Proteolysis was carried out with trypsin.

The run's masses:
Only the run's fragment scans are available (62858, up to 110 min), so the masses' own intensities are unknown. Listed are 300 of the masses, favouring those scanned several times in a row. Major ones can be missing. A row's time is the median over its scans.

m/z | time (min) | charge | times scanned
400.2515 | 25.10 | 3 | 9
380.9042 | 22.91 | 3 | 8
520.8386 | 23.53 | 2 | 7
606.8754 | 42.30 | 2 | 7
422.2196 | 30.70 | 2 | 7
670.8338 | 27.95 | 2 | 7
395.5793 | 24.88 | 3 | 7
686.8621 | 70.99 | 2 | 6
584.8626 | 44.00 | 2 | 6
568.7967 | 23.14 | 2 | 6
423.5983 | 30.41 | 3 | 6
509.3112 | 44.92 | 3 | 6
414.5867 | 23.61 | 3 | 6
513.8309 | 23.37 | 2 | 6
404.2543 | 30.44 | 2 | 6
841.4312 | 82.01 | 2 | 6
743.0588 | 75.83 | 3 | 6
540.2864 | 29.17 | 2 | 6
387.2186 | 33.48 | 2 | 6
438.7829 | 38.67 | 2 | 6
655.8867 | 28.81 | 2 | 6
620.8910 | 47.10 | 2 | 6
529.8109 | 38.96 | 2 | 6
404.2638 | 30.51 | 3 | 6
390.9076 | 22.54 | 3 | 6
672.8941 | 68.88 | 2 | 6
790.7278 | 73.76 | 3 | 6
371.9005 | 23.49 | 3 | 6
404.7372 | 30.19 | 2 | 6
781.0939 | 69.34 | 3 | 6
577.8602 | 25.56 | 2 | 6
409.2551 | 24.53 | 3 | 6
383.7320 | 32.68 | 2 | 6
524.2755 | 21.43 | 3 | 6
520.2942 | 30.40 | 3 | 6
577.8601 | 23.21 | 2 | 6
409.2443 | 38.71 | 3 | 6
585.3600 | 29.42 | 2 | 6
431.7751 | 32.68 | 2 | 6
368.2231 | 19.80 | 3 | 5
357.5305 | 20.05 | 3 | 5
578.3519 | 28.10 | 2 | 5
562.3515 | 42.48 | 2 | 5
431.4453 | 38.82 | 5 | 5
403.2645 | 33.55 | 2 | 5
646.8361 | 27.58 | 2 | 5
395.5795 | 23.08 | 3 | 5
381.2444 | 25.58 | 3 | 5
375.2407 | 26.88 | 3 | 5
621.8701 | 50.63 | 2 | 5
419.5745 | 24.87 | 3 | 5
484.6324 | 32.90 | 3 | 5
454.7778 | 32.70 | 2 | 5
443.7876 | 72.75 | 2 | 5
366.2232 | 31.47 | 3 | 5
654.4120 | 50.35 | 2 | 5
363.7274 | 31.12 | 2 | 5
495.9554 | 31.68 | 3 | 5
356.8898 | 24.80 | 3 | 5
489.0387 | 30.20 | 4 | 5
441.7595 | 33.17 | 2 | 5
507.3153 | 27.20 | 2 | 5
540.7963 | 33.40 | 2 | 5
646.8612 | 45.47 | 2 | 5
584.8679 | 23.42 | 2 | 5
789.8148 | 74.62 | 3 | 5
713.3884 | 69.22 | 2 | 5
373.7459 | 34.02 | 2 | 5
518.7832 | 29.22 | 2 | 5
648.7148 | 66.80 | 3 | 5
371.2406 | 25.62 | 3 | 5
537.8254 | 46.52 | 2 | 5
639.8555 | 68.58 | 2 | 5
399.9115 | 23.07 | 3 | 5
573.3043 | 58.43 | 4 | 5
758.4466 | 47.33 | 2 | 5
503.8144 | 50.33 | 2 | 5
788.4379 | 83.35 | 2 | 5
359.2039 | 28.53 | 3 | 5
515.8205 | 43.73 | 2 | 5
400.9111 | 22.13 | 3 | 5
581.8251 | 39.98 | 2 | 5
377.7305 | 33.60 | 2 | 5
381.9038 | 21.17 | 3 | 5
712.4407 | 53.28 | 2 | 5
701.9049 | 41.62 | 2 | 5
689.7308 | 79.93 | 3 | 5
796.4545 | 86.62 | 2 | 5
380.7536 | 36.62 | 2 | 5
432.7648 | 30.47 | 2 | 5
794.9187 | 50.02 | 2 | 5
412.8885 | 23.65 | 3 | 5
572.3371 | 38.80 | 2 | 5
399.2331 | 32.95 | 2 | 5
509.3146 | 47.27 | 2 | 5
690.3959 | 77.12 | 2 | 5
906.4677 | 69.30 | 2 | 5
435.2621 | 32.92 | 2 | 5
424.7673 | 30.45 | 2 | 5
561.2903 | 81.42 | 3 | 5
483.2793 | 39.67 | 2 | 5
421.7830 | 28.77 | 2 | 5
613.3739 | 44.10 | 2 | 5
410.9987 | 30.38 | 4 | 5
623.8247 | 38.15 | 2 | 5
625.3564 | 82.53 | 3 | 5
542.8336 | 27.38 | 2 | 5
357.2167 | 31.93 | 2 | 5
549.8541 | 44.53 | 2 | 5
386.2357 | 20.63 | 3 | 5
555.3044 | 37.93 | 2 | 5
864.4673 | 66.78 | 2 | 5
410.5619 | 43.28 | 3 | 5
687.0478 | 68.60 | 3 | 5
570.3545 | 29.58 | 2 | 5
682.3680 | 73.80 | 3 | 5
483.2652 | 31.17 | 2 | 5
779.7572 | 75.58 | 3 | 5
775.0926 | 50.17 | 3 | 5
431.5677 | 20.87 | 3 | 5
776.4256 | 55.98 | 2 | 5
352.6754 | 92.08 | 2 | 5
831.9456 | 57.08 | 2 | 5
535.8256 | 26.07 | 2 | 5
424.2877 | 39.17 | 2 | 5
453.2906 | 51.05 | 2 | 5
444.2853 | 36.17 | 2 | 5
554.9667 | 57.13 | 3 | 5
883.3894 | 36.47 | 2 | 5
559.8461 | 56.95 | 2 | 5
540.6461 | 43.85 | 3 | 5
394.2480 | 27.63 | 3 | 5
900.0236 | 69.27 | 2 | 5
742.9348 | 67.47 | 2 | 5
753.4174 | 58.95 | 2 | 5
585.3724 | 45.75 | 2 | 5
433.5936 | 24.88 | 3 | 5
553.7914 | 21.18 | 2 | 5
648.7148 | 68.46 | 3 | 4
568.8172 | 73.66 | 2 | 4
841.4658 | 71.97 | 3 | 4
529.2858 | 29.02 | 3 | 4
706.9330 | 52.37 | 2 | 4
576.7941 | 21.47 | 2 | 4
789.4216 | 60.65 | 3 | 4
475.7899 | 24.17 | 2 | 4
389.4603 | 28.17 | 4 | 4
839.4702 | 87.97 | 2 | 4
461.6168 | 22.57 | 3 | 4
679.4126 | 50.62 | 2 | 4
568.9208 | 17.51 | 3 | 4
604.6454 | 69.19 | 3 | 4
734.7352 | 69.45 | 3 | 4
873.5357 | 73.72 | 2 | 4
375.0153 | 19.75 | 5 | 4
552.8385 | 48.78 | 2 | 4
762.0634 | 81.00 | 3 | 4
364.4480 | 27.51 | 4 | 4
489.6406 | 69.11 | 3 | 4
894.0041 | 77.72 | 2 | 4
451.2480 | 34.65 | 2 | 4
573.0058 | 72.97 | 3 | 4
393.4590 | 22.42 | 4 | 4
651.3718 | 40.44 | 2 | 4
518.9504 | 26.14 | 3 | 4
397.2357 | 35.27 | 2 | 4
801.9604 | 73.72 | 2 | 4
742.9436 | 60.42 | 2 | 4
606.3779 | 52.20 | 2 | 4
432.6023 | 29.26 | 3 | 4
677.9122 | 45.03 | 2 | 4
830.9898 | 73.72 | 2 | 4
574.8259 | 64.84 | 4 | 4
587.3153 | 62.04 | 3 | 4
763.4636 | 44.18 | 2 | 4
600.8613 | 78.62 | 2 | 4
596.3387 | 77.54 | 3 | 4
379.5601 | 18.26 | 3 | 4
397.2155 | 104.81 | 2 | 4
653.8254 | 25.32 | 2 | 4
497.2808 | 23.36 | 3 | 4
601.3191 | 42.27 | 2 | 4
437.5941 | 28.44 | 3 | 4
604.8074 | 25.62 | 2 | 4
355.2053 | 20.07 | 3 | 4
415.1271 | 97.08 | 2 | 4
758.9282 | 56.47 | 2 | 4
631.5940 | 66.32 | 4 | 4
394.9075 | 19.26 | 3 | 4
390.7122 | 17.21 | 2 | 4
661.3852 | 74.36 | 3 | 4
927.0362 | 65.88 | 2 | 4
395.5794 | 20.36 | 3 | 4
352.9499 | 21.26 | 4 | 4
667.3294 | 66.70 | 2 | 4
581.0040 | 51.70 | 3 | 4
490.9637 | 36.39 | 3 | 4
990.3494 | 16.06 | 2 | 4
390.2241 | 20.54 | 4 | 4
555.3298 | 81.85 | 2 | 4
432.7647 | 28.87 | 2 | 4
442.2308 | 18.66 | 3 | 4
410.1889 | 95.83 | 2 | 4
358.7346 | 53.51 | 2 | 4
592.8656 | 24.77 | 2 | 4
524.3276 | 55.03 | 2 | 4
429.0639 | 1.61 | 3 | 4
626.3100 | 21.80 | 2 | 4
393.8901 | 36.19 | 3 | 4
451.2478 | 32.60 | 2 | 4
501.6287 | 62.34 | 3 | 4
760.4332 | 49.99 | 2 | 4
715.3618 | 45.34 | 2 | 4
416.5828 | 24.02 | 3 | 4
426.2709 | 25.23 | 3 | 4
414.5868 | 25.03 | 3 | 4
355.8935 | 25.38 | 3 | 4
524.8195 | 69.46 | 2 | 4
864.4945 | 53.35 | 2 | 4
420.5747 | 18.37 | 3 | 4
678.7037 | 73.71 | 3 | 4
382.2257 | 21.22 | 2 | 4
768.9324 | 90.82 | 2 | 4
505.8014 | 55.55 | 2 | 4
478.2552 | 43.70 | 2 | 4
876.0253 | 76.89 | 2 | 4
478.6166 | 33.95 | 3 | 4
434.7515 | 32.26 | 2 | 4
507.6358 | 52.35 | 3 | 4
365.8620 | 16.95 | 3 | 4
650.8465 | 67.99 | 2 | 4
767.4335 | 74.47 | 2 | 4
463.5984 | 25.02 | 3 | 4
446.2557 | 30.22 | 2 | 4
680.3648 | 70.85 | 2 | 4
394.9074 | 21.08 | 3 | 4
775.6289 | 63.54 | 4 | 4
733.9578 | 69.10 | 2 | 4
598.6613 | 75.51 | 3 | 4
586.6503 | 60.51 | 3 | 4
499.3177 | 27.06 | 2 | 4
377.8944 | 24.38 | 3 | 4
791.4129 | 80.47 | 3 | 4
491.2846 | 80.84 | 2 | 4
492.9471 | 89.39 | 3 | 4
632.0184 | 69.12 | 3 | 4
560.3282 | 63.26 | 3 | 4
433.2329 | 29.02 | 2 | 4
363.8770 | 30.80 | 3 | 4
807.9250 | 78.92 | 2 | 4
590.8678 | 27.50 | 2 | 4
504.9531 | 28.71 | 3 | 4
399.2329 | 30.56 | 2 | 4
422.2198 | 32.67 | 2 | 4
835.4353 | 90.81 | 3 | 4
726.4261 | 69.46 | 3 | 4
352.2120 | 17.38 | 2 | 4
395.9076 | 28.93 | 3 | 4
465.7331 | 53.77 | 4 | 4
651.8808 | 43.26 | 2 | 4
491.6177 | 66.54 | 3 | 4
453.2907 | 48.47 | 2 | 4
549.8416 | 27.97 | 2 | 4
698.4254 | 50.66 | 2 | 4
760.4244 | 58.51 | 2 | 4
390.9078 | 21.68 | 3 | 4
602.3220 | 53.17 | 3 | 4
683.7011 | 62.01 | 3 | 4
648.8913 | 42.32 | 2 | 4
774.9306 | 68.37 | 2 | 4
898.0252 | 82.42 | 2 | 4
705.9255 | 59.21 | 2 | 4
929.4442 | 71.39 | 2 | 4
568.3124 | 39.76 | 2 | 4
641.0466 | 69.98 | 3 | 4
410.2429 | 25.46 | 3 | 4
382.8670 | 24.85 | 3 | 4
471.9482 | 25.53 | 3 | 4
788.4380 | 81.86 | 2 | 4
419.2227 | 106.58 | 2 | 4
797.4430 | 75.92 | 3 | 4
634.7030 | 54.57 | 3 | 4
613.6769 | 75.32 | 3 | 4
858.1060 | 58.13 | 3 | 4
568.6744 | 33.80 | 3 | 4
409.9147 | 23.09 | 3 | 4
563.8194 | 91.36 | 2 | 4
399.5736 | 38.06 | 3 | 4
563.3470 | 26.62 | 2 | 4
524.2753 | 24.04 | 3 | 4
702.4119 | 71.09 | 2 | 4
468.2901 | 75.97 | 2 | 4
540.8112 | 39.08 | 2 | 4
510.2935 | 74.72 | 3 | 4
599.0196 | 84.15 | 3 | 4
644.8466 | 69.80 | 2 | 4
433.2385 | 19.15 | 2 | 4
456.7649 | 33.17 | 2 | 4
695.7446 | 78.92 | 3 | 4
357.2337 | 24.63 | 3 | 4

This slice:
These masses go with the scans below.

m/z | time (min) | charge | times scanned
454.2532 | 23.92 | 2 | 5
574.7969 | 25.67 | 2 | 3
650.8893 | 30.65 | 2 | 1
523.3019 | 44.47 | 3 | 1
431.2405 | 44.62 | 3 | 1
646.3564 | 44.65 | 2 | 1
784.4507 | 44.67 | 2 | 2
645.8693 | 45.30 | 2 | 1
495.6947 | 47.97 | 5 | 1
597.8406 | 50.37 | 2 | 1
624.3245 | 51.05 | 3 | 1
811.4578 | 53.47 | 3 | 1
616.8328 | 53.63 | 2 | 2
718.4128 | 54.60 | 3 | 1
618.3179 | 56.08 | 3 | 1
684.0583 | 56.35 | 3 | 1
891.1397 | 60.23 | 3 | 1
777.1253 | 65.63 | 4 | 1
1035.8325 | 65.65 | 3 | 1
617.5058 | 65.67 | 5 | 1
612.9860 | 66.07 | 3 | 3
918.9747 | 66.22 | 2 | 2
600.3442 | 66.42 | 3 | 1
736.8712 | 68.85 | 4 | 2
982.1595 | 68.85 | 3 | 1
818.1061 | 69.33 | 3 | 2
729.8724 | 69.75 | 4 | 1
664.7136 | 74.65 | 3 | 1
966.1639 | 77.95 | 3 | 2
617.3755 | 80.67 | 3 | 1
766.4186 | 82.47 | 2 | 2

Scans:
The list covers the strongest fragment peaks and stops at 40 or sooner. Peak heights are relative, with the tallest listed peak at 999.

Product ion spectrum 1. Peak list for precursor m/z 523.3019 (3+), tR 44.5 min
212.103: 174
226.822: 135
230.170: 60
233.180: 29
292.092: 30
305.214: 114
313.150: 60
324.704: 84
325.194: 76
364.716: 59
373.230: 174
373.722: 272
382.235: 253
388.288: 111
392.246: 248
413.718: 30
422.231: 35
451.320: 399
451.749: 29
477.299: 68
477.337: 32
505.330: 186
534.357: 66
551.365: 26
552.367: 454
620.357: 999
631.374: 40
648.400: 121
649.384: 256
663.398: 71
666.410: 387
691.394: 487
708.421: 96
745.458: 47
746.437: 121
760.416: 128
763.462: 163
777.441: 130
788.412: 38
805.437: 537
ID: (+304.21)-SLDANPNTK(+304.21) (99%)
Assignments: 620.357 = b3 | 805.437 = b5 | 691.394 = b4 | 552.367 = y2 | 451.320 = y1 | 666.410 = y3 | 373.722 = y4-NH3 2+ | 649.384 = y3-NH3 | 382.235 = y4 2+ | 392.246 = b1 | 505.330 = b2 | 212.103 = int. NP | 373.230 = y4-H2O 2+ | 763.462 = y4 | 777.441 = a5 | 648.400 = y3-H2O | 746.437 = y4-NH3 | 305.214 = whole tag | 324.704 = y3-H2O 2+ | 325.194 = y3-NH3 2+ | 663.398 = a4 | 534.357 = y2-H2O | 313.150 = int. PNT | 745.458 = y4-H2O | 788.412 = b5-NH3 | 477.337 = a2

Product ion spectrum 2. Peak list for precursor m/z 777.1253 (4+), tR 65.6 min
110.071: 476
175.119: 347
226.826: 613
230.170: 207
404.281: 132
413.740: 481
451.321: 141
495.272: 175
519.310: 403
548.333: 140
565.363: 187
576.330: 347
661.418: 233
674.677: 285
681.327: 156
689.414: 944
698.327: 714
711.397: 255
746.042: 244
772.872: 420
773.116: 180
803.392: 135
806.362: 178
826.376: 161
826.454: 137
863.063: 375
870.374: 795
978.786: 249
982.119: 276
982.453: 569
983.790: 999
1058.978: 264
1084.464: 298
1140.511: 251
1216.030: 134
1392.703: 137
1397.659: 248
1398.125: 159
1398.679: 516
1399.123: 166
ID: (+304.21)-VDGLHYFSDNK(+304.21)DVDGDQTYMR + a sodium ion in place of a proton (+21.982 Da) (site open) (90%)
Assignments: 689.414 = b4 | 870.374 = y7 | 698.327 = y5 | 413.740 = b5 2+ | 110.071 = imm H | 772.872 = precursor-NH3 4+ | 519.310 = b2 | 863.063 = y19 3+ | 175.119 = y1 | 576.330 = b3 | 1084.464 = y9 | 674.677 = b12 3+ | 1058.978 = y15 2+ | 1140.511 = y16 2+ | 746.042 = b14 3+ | 661.418 = a4 | 773.116 = precursor-NH3 4+ isotope | 806.362 = y17 3+ | 495.272 = b6 2+ | 548.333 = a3 | 803.392 = b16 3+ | 404.281 = b1

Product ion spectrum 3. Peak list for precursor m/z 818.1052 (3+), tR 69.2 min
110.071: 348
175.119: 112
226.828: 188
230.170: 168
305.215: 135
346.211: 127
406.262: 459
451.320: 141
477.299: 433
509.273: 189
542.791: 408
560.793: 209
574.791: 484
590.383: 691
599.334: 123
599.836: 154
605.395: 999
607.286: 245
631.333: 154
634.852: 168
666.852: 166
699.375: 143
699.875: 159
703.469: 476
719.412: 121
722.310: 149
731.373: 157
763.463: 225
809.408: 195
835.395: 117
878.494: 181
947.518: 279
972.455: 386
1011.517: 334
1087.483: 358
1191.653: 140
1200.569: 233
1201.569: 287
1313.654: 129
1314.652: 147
ID: (+304.21)-GM(+15.99)PLYEHIAELN(+0.98)GTPGK(+304.21) (99%)
Assignments: 605.395 = y3 | 574.791 = b7 2+ | 110.071 = imm H | 1011.517 = b6 | 947.518 = b6-CH4SO | 763.463 = y5 | 509.273 = b2 | 878.494 = y6 | 666.852 = b9 2+ | 731.373 = b10 2+ | 631.333 = b8 2+ | 451.320 = y1 | 1191.653 = y9 | 305.215 = whole tag | 719.412 = b4

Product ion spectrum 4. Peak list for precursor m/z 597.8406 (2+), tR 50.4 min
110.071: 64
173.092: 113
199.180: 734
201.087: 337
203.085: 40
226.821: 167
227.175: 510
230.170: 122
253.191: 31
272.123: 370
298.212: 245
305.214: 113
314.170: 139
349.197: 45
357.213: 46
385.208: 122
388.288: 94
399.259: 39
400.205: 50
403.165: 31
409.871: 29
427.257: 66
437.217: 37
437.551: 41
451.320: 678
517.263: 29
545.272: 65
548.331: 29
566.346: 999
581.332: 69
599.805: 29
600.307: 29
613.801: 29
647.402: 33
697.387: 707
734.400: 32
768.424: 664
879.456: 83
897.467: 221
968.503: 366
ID: LIAEAMDK(+304.21) (99%)
Assignments: 566.346 = y2 | 199.180 = a2 | 697.387 = y3 | 451.320 = y1 | 768.424 = y4 | 227.175 = b2 | 272.123 = int. AEA | 968.503 = y6 | 201.087 = int. AE | 298.212 = b3 | 897.467 = y5 | 314.170 = int. IAE | 385.208 = int. IAEA | 173.092 = int. AE-CO | 305.214 = whole tag | 879.456 = y5-H2O | 427.257 = b4 | 203.085 = int. AM | 399.259 = a4 | 403.165 = int. AEAM | 548.331 = y2-H2O

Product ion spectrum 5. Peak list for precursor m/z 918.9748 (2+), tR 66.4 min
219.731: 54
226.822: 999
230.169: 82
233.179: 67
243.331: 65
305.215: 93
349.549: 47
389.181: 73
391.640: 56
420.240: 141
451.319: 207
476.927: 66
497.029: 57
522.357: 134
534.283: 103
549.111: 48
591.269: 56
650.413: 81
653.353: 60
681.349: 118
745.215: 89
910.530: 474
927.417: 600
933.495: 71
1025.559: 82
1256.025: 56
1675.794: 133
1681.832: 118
ID: (+304.21)-DNFMDPYQAK(+304.21) (99%)
Assignments: 927.417 = b5 | 910.530 = y5 | 451.319 = y1 | 420.240 = b1 | 522.357 = y2 | 681.349 = b3 | 534.283 = b2 | 305.215 = whole tag | 1025.559 = y6 | 650.413 = y3 | 389.181 = int. PYQ | 653.353 = a3

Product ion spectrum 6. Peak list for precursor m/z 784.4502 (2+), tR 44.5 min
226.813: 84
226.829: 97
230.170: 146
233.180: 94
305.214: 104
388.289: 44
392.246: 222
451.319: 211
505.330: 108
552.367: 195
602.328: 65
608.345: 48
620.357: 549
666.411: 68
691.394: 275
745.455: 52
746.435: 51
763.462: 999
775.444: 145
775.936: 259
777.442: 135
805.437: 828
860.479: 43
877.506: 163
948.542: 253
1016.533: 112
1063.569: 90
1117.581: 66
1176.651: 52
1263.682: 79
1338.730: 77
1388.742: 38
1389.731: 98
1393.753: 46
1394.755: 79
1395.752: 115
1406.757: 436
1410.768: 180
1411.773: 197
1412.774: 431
The same neutral mass as scan 1, in a different charge state and at about the same time. Shared peaks include scan 1's b2, b3, b4, b5, y1, y2, y3 and y4.
ID: (+304.21)-SLDANPNTK(+304.21) (99%)
Assignments: 763.462 = y4 | 805.437 = b5 | 620.357 = b3 | 691.394 = b4 | 775.936 = precursor-NH3 2+ | 948.542 = y6 | 392.246 = b1 | 451.319 = y1 | 552.367 = y2 | 877.506 = y5 | 775.444 = precursor-H2O 2+ | 777.442 = a5 | 1016.533 = b7 | 505.330 = b2 | 305.214 = whole tag | 1063.569 = y7 | 666.411 = y3 | 1117.581 = b8 | 745.455 = y4-H2O | 1176.651 = y8 | 746.435 = y4-NH3 | 860.479 = y5-NH3

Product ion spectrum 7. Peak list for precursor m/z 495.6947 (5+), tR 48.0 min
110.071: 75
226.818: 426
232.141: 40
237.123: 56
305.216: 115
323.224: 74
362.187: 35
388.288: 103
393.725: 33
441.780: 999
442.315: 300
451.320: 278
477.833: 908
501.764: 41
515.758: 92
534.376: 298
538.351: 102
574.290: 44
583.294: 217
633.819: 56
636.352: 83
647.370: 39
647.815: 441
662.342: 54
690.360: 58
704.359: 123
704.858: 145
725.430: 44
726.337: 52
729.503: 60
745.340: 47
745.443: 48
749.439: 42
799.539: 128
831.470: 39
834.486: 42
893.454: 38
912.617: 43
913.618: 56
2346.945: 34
ID: TYHK(+304.21)ESDELIAK(+304.21)K(+304.21) (99%)
Assignments: 477.833 = y3 2+ | 647.815 = b8 2+ | 442.315 = y2 2+ | 534.376 = y4 2+ | 451.320 = y1 | 583.294 = b7 2+ | 704.858 = b9 2+ isotope | 704.359 = b9 2+ | 305.216 = whole tag | 110.071 = imm H | 237.123 = a2 | 574.290 = b7-H2O 2+ | 834.486 = b4

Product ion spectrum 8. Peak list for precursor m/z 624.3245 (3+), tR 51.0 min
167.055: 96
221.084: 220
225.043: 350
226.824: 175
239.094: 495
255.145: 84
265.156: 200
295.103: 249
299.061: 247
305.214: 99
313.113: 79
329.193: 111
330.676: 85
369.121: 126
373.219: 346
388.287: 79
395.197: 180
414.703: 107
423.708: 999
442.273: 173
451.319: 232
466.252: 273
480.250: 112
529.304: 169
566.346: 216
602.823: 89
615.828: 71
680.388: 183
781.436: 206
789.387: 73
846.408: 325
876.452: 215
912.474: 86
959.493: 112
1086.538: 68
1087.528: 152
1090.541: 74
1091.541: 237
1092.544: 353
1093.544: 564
ID: (+304.21)-HSMEGIMTNDK(+304.21) (99%)
Assignments: 423.708 = b5 2+ | 846.408 = b5 | 451.319 = y1 | 566.346 = y2 | 781.436 = y4 | 265.156 = b2 2+ | 680.388 = y3 | 395.197 = b4 2+ | 442.273 = b1 | 529.304 = b2 | 480.250 = b6 2+ | 959.493 = b6 | 414.703 = b5-H2O 2+ | 305.214 = whole tag | 912.474 = y5 | 330.676 = b3 2+ | 1090.541 = b7 | 789.387 = b4

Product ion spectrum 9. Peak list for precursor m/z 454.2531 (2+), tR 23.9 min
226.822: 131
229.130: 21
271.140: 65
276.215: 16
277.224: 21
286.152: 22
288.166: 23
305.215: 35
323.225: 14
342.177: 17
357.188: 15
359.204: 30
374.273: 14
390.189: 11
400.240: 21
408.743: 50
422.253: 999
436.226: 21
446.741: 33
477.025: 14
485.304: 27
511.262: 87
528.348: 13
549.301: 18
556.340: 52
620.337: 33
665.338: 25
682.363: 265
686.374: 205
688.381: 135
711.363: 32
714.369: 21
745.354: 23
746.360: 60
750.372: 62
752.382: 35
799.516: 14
ID: no reliable match

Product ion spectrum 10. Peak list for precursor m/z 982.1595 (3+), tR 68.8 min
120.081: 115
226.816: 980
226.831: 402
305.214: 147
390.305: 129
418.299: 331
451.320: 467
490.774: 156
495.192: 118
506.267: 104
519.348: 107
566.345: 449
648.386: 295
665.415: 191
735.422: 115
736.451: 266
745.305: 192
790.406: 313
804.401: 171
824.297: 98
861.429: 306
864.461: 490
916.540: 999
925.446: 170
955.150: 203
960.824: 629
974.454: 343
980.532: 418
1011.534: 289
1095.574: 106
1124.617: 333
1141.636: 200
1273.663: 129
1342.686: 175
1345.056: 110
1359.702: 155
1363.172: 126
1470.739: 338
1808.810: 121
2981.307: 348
ID: (+304.21)-ITESEFLW(+31.99)QHNQDPM(+15.99)AVDK(+304.21) (85%)
Assignments: 916.540 = y6-CH4SO | 960.824 = precursor-CH4SO 3+ | 864.461 = b5 | 451.320 = y1 | 566.345 = y2 | 980.532 = y6 | 974.454 = b13-NH3 2+ | 1470.739 = b9 | 1124.617 = b7 | 418.299 = b1 | 861.429 = b11 2+ | 648.386 = b3 | 1011.534 = b6 | 736.451 = y4 | 665.415 = y3 | 1342.686 = b8 | 804.401 = b10 2+ | 925.446 = b12 2+ | 490.774 = y6 2+ | 305.214 = whole tag | 1273.663 = y9-CH4SO | 390.305 = a1 | 495.192 = int. HNQD | 120.081 = imm F | 735.422 = b4 | 519.348 = b2 | 1095.574 = y7

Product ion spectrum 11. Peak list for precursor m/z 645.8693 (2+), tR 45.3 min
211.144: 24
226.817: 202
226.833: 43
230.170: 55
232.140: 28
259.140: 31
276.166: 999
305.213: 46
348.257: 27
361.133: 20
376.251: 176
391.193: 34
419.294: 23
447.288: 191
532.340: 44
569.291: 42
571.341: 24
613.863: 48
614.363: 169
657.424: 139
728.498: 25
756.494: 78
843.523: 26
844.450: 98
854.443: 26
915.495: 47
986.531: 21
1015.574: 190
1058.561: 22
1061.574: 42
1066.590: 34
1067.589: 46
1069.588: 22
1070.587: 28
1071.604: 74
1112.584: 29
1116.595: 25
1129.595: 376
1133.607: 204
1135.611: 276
ID: (+304.21)-AAPLVSGN(+0.98)TR (99%)
Assignments: 276.166 = y2 | 447.288 = b2 | 1015.574 = b8 | 376.251 = b1 | 657.424 = b4 | 844.450 = y8 | 756.494 = b5 | 915.495 = y9 | 305.213 = whole tag | 569.291 = int. PLVSGN(+0.98) | 391.193 = y3 | 259.140 = y2-NH3 | 348.257 = a1 | 843.523 = b6 | 728.498 = a5 | 211.144 = int. PL | 419.294 = a2 | 361.133 = int. SGN(+0.98)T

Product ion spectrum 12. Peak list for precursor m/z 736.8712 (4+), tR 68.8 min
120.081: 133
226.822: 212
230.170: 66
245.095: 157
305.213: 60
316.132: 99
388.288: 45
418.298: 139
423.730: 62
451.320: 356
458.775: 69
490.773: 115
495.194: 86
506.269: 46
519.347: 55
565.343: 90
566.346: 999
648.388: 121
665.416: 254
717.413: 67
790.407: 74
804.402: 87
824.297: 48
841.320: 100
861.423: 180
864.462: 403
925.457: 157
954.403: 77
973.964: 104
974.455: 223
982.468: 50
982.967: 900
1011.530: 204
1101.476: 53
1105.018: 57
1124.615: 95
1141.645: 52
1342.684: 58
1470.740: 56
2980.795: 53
Same neutral mass as scan 10, in a different charge state and at about the same time. The peaks in common include scan 10's b9, b10 2+, b11 2+, b12 2+, y1, y2, y3 and y6 2+.
ID: (+304.21)-ITESEFLW(+31.99)QHNQDPM(+15.99)AVDK(+304.21) (85%)
Assignments: 566.346 = y2 | 982.967 = b13 2+ | 864.462 = b5 | 451.320 = y1 | 665.416 = y3 | 974.455 = b13-NH3 2+ | 1011.530 = b6 | 861.423 = b11 2+ | 245.095 = int. PM(+15.99) | 925.457 = b12 2+ | 418.298 = b1 | 120.081 = imm F | 648.388 = b3 | 490.773 = y6 2+ | 973.964 = b13-H2O 2+ | 316.132 = int. PM(+15.99)A | 1124.615 = b7 | 804.402 = b10 2+ | 495.194 = int. HNQD | 458.775 = y6-CH4SO 2+ | 717.413 = b4-H2O | 305.213 = whole tag | 1342.684 = b8 | 1105.018 = b15 2+ | 1470.740 = b9 | 519.347 = b2

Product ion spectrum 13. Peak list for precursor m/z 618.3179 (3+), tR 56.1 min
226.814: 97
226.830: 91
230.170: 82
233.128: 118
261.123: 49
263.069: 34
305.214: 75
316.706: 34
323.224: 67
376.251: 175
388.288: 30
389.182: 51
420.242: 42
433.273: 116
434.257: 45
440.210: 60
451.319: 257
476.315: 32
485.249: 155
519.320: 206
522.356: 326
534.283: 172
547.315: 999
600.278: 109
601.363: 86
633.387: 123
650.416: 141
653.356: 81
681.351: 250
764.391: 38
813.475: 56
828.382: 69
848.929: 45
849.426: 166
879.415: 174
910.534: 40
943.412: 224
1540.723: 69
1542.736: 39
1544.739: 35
Compared with scan 5, this peptide measures about 16.00 Da heavier. The peaks in common include scan 5's b1, b2, b3, y1, y2, y3 and y5. Moved by the same mass: that scan's b5 to 943.412.
ID: (+304.21)-DNFM(+15.99)DPYQAK(+304.21) (99%)
Assignments: 522.356 = y2 | 451.319 = y1 | 681.351 = b3 | 943.412 = b5 | 879.415 = b5-CH4SO | 534.283 = b2 | 650.416 = y3 | 633.387 = y3-NH3 | 653.356 = a3 | 305.214 = whole tag | 828.382 = b4 | 813.475 = y4 | 389.182 = int. PYQ | 420.242 = b1 | 910.534 = y5 | 764.391 = b4-CH4SO

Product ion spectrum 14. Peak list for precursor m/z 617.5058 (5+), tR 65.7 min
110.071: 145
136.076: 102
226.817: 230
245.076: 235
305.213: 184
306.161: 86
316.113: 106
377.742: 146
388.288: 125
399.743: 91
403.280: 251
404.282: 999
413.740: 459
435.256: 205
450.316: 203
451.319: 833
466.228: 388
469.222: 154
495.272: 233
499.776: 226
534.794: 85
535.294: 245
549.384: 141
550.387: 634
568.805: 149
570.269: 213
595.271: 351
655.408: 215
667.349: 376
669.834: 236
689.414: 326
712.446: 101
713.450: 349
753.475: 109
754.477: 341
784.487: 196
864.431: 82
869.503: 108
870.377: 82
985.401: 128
Against scan 2, the neutral mass is about 21.98 Da lighter. Recurring here: that scan's b1, b4, b5 2+, b6 2+ and y7. Shifted by that mass, divided by the ion's charge: that scan's b12 3+ to 667.349.
ID: (+304.21)-VDGLHYFSDNK(+304.21)DVDGDQTYMR (99%)
Assignments: 404.282 = b1 | 413.740 = b5 2+ | 667.349 = b12 3+ | 689.414 = b4 | 669.834 = b9 2+ | 495.272 = b6 2+ | 570.269 = y4 | 305.213 = whole tag | 469.222 = y3 | 568.805 = b7 2+ | 110.071 = imm H | 985.401 = y8 | 136.076 = imm Y | 306.161 = y2 | 870.377 = y7
Probable co-eluting peptide: (+304.21)-VPPGVDEAAYVK(+304.21)/3 at m/z 618.36, with 451.319 = y1 | 550.387 = y2 | 655.408 = b4 | 713.450 = y3 | 754.477 = b5 | 784.487 = y4 | 869.503 = b6

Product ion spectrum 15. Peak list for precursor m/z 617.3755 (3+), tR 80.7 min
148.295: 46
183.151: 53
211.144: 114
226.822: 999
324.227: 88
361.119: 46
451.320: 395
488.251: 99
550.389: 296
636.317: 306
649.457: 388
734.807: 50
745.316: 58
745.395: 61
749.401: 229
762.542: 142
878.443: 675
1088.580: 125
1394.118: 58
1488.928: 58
ID: (+304.21)-ESDIEPLIVVK(+304.21) (99%)
Assignments: 878.443 = b5 | 451.320 = y1 | 649.457 = y3 | 636.317 = b3 | 550.389 = y2 | 749.401 = b4 | 762.542 = y4 | 1088.580 = b7 | 211.144 = int. PL | 324.227 = int. PLI | 183.151 = int. PL-CO

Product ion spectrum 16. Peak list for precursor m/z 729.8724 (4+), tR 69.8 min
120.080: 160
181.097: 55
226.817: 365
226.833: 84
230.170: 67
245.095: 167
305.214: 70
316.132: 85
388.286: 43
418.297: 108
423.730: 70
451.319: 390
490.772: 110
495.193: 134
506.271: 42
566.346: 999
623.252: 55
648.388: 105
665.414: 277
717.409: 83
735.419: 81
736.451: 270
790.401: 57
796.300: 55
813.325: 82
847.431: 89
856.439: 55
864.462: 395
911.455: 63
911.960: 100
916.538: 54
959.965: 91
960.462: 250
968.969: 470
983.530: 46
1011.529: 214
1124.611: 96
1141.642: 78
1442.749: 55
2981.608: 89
Relative to scan 12, the neutral mass is about 28.00 Da lighter. The peaks in common include that scan's b3, b5, b6, b7, y1, y2, y3 and y6 2+. Shifted by that mass, divided by the ion's charge: that scan's b9 to 1442.749, b10 2+ to 790.401, b11 2+ to 847.431, b12 2+ to 911.455, b13 2+ to 968.969.
ID: (+304.21)-ITESEFLW(+3.99)QHNQDPM(+15.99)AVDK(+304.21) (80%); (+304.21)-ITESEFLW(+3.99)QHNQDP(+15.99)MAVDK(+304.21) (5%)
Assignments, assuming the first: 566.346 = y2 | 968.969 = b13 2+ | 864.462 = b5 | 451.319 = y1 | 665.414 = y3 | 736.451 = y4 | 960.462 = b13-NH3 2+ | 1011.529 = b6 | 245.095 = int. PM(+15.99) | 120.080 = imm F | 495.193 = int. HNQD | 490.772 = y6 2+ | 418.297 = b1 | 648.388 = b3 | 911.960 = b12 2+ isotope | 1124.611 = b7 | 959.965 = b13-H2O 2+ | 847.431 = b11 2+ | 316.132 = int. PM(+15.99)A | 717.409 = b4-H2O | 735.419 = b4 | 305.214 = whole tag | 911.455 = b12 2+ | 790.401 = b10 2+ | 1442.749 = b9 | 916.538 = y6-CH4SO | 983.530 = a6

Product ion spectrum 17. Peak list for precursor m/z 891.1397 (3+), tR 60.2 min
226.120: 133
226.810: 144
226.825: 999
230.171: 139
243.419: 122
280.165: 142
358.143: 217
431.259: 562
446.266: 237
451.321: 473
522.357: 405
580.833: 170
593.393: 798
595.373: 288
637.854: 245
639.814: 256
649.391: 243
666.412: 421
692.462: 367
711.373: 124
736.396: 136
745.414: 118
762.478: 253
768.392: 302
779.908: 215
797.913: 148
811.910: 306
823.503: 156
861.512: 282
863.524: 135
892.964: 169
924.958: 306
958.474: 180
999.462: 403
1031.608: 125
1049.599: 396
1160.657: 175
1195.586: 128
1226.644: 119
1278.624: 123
ID: (+304.21)-RATIDGLENM(+15.99)NSPEMVAAK(+304.21) (99%)
Assignments: 593.393 = y3 | 431.259 = b5 2+ | 451.321 = y1 | 522.357 = y2 | 1049.599 = y7 | 692.462 = y4 | 811.910 = b12 2+ | 924.958 = b14 2+ | 768.392 = b11 2+ | 861.512 = b5 | 637.854 = b9 2+ | 358.143 = int. PEM | 1160.657 = b8 | 580.833 = b8 2+ | 823.503 = y5 | 1031.608 = b7 | 711.373 = b10 2+

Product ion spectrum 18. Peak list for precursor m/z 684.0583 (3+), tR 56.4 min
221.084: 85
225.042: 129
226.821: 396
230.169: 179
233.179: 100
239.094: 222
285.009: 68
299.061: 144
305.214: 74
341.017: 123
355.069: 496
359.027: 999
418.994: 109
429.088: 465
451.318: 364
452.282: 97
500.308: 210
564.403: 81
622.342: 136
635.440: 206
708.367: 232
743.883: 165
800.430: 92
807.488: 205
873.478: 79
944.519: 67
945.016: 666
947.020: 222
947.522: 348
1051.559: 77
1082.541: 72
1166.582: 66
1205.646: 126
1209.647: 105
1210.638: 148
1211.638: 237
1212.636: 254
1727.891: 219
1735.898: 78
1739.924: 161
ID: (+304.21)-FK(+304.21)DEDGDAIK(+304.21) (99%)
Assignments: 451.318 = y1 | 708.367 = b7 2+ | 500.308 = b3 2+ | 635.440 = y3 | 807.488 = y5 | 743.883 = b8 2+ | 622.342 = b5 2+ | 452.282 = b1 | 800.430 = b9 2+ | 564.403 = y2 | 1051.559 = y7 | 305.214 = whole tag | 1166.582 = y8

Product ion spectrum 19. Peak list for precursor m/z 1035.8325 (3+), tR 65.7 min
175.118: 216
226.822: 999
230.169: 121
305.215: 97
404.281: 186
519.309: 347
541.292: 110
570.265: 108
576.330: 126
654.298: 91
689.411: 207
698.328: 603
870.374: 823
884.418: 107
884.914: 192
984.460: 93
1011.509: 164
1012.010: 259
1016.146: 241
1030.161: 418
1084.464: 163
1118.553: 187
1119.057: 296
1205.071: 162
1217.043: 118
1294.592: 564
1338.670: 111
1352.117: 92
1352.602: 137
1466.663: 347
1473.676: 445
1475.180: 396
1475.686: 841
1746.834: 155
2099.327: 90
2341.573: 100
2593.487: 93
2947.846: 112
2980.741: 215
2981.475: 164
The same neutral mass as scan 2, at another charge and at about the same time. A modification may sit on another residue here, which would move the fragments between the two sites. Recurring here: scan 2's b1, b2, b3, b4, y1, y5, y7 and y9.
ID: (+304.21)-VDGLHYFSDNK(+304.21)DVDGDQTYMR, carrying a sodium ion in place of a proton (+21.982 Da) at an undetermined site (90%)
Assignments: 870.374 = y7 | 698.328 = y5 | 1030.161 = precursor-NH3 3+ | 519.309 = b2 | 1119.057 = b14 2+ isotope | 1012.010 = b12 2+ isotope | 175.118 = y1 | 689.411 = b4 | 884.914 = y12 2+ isotope | 1118.553 = b14 2+ | 404.281 = b1 | 1011.509 = b12 2+ | 1084.464 = y9 | 576.330 = b3 | 1338.670 = b9 | 570.265 = y4 | 884.418 = y12 2+ | 305.215 = whole tag

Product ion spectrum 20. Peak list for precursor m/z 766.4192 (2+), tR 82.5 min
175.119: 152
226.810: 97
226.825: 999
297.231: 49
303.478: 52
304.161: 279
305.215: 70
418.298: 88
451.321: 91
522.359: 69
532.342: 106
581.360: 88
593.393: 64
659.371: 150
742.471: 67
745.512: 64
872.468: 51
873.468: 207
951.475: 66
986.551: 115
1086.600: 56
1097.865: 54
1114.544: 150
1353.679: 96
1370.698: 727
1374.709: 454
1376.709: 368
ID: (+304.21)-LYYELLEER (99%)
Assignments: 304.161 = y2 | 873.468 = b4 | 175.119 = y1 | 1114.544 = y8 | 659.371 = y5 | 986.551 = b5 | 418.298 = b1 | 581.360 = b2 | 305.215 = whole tag | 951.475 = y7

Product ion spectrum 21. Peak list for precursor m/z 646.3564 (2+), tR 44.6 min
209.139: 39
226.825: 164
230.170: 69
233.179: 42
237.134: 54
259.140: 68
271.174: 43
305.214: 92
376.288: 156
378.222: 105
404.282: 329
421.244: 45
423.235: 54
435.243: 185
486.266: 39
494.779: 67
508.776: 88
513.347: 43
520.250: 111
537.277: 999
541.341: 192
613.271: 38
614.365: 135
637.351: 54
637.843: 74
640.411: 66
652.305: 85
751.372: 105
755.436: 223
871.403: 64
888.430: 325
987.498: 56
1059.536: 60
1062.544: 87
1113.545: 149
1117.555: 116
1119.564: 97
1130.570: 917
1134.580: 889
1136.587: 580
ID: (+304.21)-VHVDNFTR (99%)
Assignments: 537.277 = y4 | 404.282 = b1 | 888.430 = y7 | 755.436 = b4 | 541.341 = b2 | 435.243 = b5 2+ | 376.288 = a1 | 520.250 = y4-NH3 | 751.372 = y6 | 378.222 = b4 2+ | 305.214 = whole tag | 508.776 = b6 2+ | 652.305 = y5 | 637.843 = precursor-NH3 2+ | 259.140 = y2-NH3 | 640.411 = b3 | 871.403 = y7-NH3 | 423.235 = y3 | 637.351 = precursor-H2O 2+ | 237.134 = int. HV | 513.347 = a2 | 209.139 = int. HV-CO

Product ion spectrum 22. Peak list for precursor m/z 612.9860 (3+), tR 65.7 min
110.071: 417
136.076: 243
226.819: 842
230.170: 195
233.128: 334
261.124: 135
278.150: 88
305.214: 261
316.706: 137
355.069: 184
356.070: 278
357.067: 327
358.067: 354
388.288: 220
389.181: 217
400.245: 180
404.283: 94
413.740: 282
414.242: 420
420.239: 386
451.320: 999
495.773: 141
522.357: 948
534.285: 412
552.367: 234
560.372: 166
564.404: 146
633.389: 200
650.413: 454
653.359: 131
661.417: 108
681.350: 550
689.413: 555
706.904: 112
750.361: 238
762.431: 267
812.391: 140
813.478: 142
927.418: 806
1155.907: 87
The same neutral mass as scan 5, at another charge. Shared peaks include scan 5's b1, b2, b3, b5, y1, y2 and y3.
ID: (+304.21)-DNFMDPYQAK(+304.21) (99%)
Assignments: 451.320 = y1 | 522.357 = y2 | 927.418 = b5 | 681.350 = b3 | 650.413 = y3 | 534.285 = b2 | 420.239 = b1 | 233.128 = int. PY-CO | 305.214 = whole tag | 136.076 = imm Y | 389.181 = int. PYQ | 633.389 = y3-NH3 | 813.478 = y4 | 812.391 = b4 | 261.124 = int. PY | 653.359 = a3

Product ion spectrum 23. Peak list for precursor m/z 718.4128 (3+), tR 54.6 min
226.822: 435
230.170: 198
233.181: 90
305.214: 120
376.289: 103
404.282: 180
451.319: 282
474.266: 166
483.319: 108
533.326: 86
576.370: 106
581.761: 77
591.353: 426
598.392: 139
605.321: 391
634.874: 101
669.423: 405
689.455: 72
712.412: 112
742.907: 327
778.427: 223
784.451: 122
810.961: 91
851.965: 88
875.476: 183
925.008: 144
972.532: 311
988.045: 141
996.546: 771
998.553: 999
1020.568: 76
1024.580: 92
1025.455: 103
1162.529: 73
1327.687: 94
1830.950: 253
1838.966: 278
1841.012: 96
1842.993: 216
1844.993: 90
ID: (+304.21)-VEK(+304.21)TDSTDAFK(+304.21) (99%)
Assignments: 591.353 = b5 2+ | 669.423 = y3 | 742.907 = b8 2+ | 972.532 = y6 | 451.319 = y1 | 778.427 = b9 2+ | 875.476 = y10 2+ | 404.282 = b1 | 598.392 = y2 | 784.451 = y4 | 305.214 = whole tag | 712.412 = precursor-H2O 3+ | 483.319 = b3 2+ | 376.289 = a1 | 634.874 = b6 2+ | 810.961 = y9 2+ | 851.965 = b10 2+ | 533.326 = b2

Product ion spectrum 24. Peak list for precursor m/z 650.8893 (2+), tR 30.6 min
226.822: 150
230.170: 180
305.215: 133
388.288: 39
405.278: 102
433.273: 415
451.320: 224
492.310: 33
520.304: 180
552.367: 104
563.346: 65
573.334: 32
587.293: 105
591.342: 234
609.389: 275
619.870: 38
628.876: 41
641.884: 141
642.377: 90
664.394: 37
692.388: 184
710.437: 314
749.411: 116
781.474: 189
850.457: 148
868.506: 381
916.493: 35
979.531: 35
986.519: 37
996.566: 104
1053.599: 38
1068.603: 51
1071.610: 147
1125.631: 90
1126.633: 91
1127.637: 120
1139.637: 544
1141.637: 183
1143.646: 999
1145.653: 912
ID: (+304.21)-QSATGTK(+304.21) (99%)
Assignments: 433.273 = b1 | 868.506 = y6 | 710.437 = y4 | 609.389 = y3 | 591.342 = b3 | 451.320 = y1 | 781.474 = y5 | 692.388 = b4 | 520.304 = b2 | 850.457 = b6 | 641.884 = precursor-H2O 2+ | 305.215 = whole tag | 749.411 = b5 | 552.367 = y2 | 405.278 = a1 | 642.377 = precursor-NH3 2+ | 563.346 = a3 | 664.394 = a4 | 492.310 = a2 | 573.334 = b3-H2O

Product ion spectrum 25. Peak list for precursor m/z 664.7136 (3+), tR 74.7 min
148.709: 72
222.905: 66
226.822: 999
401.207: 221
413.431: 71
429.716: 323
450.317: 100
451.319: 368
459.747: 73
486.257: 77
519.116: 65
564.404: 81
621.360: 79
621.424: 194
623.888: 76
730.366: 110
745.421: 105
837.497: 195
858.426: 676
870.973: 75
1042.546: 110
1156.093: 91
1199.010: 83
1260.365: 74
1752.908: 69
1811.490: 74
ID: (+304.21)-AAD(-18.01)DAAGLAISEGLK(+304.21) (45%); (+304.21)-AADD(-18.01)AAGLAISEGLK(+304.21) (45%)
Assignments, assuming the first: 858.426 = b7 | 451.319 = y1 | 837.497 = y5 | 621.424 = y3 | 730.366 = b5 | 1042.546 = b9 | 564.404 = y2

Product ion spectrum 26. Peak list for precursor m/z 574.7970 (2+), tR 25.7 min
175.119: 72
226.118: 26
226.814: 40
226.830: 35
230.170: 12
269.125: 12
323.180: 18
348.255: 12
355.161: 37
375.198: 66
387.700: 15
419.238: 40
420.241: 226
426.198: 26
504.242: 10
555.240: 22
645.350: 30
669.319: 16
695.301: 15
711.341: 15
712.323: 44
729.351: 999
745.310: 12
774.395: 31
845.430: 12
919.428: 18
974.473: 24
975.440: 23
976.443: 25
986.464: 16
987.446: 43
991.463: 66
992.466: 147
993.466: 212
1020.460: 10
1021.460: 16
ID: (+304.21)-DPQEAER (99%)
Assignments: 729.351 = y6 | 420.241 = b1 | 175.119 = y1 | 375.198 = y3 | 712.323 = y6-NH3 | 355.161 = int. PQE | 774.395 = b4 | 645.350 = b3 | 226.118 = int. PQ | 426.198 = int. PQEA | 974.473 = b6 | 555.240 = int. PQEAE | 711.341 = y6-H2O | 845.430 = b5 | 504.242 = y4

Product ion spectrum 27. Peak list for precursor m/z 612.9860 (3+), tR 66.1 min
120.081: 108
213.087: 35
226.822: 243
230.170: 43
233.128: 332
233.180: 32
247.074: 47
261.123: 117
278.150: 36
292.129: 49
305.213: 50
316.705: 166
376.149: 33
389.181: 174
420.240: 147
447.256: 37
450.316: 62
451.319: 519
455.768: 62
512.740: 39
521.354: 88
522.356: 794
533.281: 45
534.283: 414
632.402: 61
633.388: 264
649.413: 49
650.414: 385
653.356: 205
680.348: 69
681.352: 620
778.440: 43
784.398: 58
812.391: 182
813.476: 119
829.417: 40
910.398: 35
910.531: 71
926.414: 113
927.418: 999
Same precursor as scan 22 and at about the same time. Shared peaks include scan 22's b2, b3, b4, b5, y1, y2, y3 and y4.
ID: (+304.21)-DNFMDPYQAK(+304.21) (99%)
Assignments: 927.418 = b5 | 522.356 = y2 | 681.352 = b3 | 451.319 = y1 | 534.283 = b2 | 650.414 = y3 | 233.128 = int. PY-CO | 633.388 = y3-NH3 | 653.356 = a3 | 812.391 = b4 | 389.181 = int. PYQ | 420.240 = b1 | 813.476 = y4 | 261.123 = int. PY | 120.081 = imm F | 910.531 = y5 | 455.768 = y5 2+ | 632.402 = y3-H2O | 784.398 = a4 | 305.213 = whole tag | 292.129 = int. YQ | 247.074 = int. MD | 447.256 = y5-NH3 2+ | 213.087 = int. DP | 910.398 = b5-NH3 | 376.149 = int. DPY

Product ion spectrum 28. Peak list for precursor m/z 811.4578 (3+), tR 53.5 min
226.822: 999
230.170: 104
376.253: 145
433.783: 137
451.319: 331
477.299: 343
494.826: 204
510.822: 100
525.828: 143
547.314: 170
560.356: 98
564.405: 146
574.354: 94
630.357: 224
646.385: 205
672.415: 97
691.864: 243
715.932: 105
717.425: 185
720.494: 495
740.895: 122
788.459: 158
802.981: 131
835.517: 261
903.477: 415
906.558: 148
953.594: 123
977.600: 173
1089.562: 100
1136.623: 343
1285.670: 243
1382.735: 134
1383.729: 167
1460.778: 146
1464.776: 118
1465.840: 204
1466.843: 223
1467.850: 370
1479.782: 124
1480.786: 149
ID: (+304.21)-K(+304.21)ESPPPVSVSADVATPSR (90%)
Assignments: 477.299 = b3 2+ | 691.864 = y14 2+ | 1285.670 = y13 | 630.357 = y6 | 1383.729 = y14 isotope | 1480.786 = y15 isotope | 525.828 = b4 2+ | 433.783 = b2 2+ | 1382.735 = y14 | 1479.782 = y15 | 953.594 = b3 | 715.932 = b8 2+ | 1089.562 = y11 | 672.415 = b7 2+ | 574.354 = b5 2+
Probable co-eluting peptide: (+304.21)-AGNVAADGVIK(+304.21)/2 at m/z 811.99, with 451.319 = y1 | 547.314 = b3 | 564.405 = y2 | 646.385 = b4 | 717.425 = b5 | 720.494 = y4 | 788.459 = b6 | 906.558 = y6 | 977.600 = y7

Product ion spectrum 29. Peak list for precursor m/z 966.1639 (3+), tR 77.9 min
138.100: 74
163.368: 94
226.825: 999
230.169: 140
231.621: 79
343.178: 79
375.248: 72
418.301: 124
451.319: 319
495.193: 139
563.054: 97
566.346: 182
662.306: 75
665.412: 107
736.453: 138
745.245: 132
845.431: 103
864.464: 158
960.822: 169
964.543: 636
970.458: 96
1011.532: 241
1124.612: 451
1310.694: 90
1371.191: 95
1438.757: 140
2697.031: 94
Against scan 12, this peptide measures about 47.99 Da lighter. The peaks in common include scan 12's b1, b5, b6, b7, y1, y2 and y3.
ID: (+304.21)-ITESEFLWQHNQDPMAVDK(+304.21) (99%)
Assignments: 964.543 = y6 | 1124.612 = b7 | 451.319 = y1 | 1011.532 = b6 | 566.346 = y2 | 864.464 = b5 | 1438.757 = b9 | 495.193 = int. HNQD | 736.453 = y4 | 418.301 = b1 | 665.412 = y3 | 845.431 = b11 2+ | 1310.694 = b8

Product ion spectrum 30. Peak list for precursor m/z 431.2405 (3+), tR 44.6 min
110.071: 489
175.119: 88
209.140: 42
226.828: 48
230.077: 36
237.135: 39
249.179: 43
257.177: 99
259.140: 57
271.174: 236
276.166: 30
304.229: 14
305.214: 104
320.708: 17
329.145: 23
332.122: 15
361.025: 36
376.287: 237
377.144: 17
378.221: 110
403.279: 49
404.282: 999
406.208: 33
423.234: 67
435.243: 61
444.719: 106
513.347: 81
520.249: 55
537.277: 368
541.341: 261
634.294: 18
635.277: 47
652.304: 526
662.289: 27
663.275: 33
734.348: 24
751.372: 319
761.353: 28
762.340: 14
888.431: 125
Same neutral mass as scan 21, at another charge and at about the same time. The peaks in common include that scan's b2, b4 2+, b5 2+, y3, y4, y5, y6 and y7.
ID: (+304.21)-VHVDNFTR (99%)
Assignments: 404.282 = b1 | 652.304 = y5 | 110.071 = imm H | 537.277 = y4 | 751.372 = y6 | 541.341 = b2 | 376.287 = a1 | 271.174 = b2 2+ | 888.431 = y7 | 378.221 = b4 2+ | 444.719 = y7 2+ | 305.214 = whole tag | 175.119 = y1 | 513.347 = a2 | 423.234 = y3 | 435.243 = b5 2+ | 259.140 = y2-NH3 | 520.249 = y4-NH3 | 635.277 = y5-NH3 | 209.140 = int. HV-CO | 237.135 = int. HV | 230.077 = int. DN | 406.208 = y3-NH3 | 276.166 = y2 | 734.348 = y6-NH3 | 329.145 = int. VDN | 634.294 = y5-H2O | 377.144 = int. DNF | 320.708 = b3 2+

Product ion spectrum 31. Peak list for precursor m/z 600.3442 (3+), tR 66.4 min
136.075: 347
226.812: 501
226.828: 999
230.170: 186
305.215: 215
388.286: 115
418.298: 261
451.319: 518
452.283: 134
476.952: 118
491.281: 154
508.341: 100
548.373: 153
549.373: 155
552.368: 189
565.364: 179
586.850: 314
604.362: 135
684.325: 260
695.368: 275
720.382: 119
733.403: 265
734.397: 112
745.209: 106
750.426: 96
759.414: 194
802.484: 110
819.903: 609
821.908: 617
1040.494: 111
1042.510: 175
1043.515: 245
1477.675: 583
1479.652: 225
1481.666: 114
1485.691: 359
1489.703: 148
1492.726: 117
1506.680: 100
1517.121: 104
ID: (+304.21)-ADLEYPLQNK(+304.21) (99%)
Assignments: 451.319 = y1 | 136.075 = imm Y | 733.403 = b4 | 305.215 = whole tag | 565.364 = y2 | 491.281 = b2 | 604.362 = b3 | 452.283 = y5 2+

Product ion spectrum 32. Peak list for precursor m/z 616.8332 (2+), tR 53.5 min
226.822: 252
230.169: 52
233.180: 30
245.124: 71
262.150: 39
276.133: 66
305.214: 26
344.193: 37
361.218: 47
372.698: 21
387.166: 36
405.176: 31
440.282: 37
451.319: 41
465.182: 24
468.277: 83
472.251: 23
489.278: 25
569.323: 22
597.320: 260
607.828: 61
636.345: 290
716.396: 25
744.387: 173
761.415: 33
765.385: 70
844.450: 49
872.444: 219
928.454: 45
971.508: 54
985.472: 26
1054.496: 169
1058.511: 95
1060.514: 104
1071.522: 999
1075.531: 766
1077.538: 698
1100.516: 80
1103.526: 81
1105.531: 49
ID: (+304.21)-YEFQVSR (99%)
Assignments: 636.345 = y5 | 597.320 = b2 | 872.444 = b4 | 744.387 = b3 | 468.277 = b1 | 245.124 = y2-NH3 | 765.385 = y6 | 607.828 = precursor-H2O 2+ | 971.508 = b5 | 844.450 = a4 | 361.218 = y3 | 262.150 = y2 | 440.282 = a1 | 344.193 = y3-NH3 | 387.166 = int. EFQ-H2O | 405.176 = int. EFQ | 305.214 = whole tag | 489.278 = y4 | 716.396 = a3 | 472.251 = y4-NH3 | 569.323 = a2

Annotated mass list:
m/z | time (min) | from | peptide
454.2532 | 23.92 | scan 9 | unassigned
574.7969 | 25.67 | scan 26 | (+304.21)-DPQEAER
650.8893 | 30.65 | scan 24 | (+304.21)-QSATGTK(+304.21)
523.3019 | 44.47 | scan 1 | (+304.21)-SLDANPNTK(+304.21)
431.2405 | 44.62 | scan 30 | (+304.21)-VHVDNFTR
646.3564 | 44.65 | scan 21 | (+304.21)-VHVDNFTR
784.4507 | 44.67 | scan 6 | (+304.21)-SLDANPNTK(+304.21)
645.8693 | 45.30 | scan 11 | (+304.21)-AAPLVSGN(+0.98)TR
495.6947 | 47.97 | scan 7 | TYHK(+304.21)ESDELIAK(+304.21)K(+304.21)
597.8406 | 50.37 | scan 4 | LIAEAMDK(+304.21)
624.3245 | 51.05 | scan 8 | (+304.21)-HSMEGIMTNDK(+304.21)
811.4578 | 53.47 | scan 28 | (+304.21)-K(+304.21)ESPPPVSVSADVATPSR
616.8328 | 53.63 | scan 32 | (+304.21)-YEFQVSR
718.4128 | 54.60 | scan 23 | (+304.21)-VEK(+304.21)TDSTDAFK(+304.21)
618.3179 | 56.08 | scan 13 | (+304.21)-DNFM(+15.99)DPYQAK(+304.21)
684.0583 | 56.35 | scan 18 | (+304.21)-FK(+304.21)DEDGDAIK(+304.21)
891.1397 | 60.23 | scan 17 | (+304.21)-RATIDGLENM(+15.99)NSPEMVAAK(+304.21)
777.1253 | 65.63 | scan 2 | (+304.21)-VDGLHYFSDNK(+304.21)DVDGDQTYMR with a sodium ion in place of a proton (+21.982 Da); the site is not settled
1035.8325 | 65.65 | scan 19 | (+304.21)-VDGLHYFSDNK(+304.21)DVDGDQTYMR with a sodium ion in place of a proton (+21.982 Da) (unlocalised)
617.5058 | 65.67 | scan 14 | (+304.21)-VDGLHYFSDNK(+304.21)DVDGDQTYMR
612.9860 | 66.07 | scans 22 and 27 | (+304.21)-DNFMDPYQAK(+304.21)
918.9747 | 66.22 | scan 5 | (+304.21)-DNFMDPYQAK(+304.21)
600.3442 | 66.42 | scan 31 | (+304.21)-ADLEYPLQNK(+304.21)
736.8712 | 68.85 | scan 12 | (+304.21)-ITESEFLW(+31.99)QHNQDPM(+15.99)AVDK(+304.21)
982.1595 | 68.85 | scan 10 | (+304.21)-ITESEFLW(+31.99)QHNQDPM(+15.99)AVDK(+304.21)
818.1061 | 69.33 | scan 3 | (+304.21)-GM(+15.99)PLYEHIAELN(+0.98)GTPGK(+304.21)
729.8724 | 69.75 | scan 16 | (+304.21)-ITESEFLW(+3.99)QHNQDPM(+15.99)AVDK(+304.21) (site uncertain)
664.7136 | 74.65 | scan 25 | (+304.21)-AAD(-18.01)DAAGLAISEGLK(+304.21) (site uncertain)
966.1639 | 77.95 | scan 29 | (+304.21)-ITESEFLWQHNQDPMAVDK(+304.21)
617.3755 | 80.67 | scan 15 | (+304.21)-ESDIEPLIVVK(+304.21)
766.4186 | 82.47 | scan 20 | (+304.21)-LYYELLEER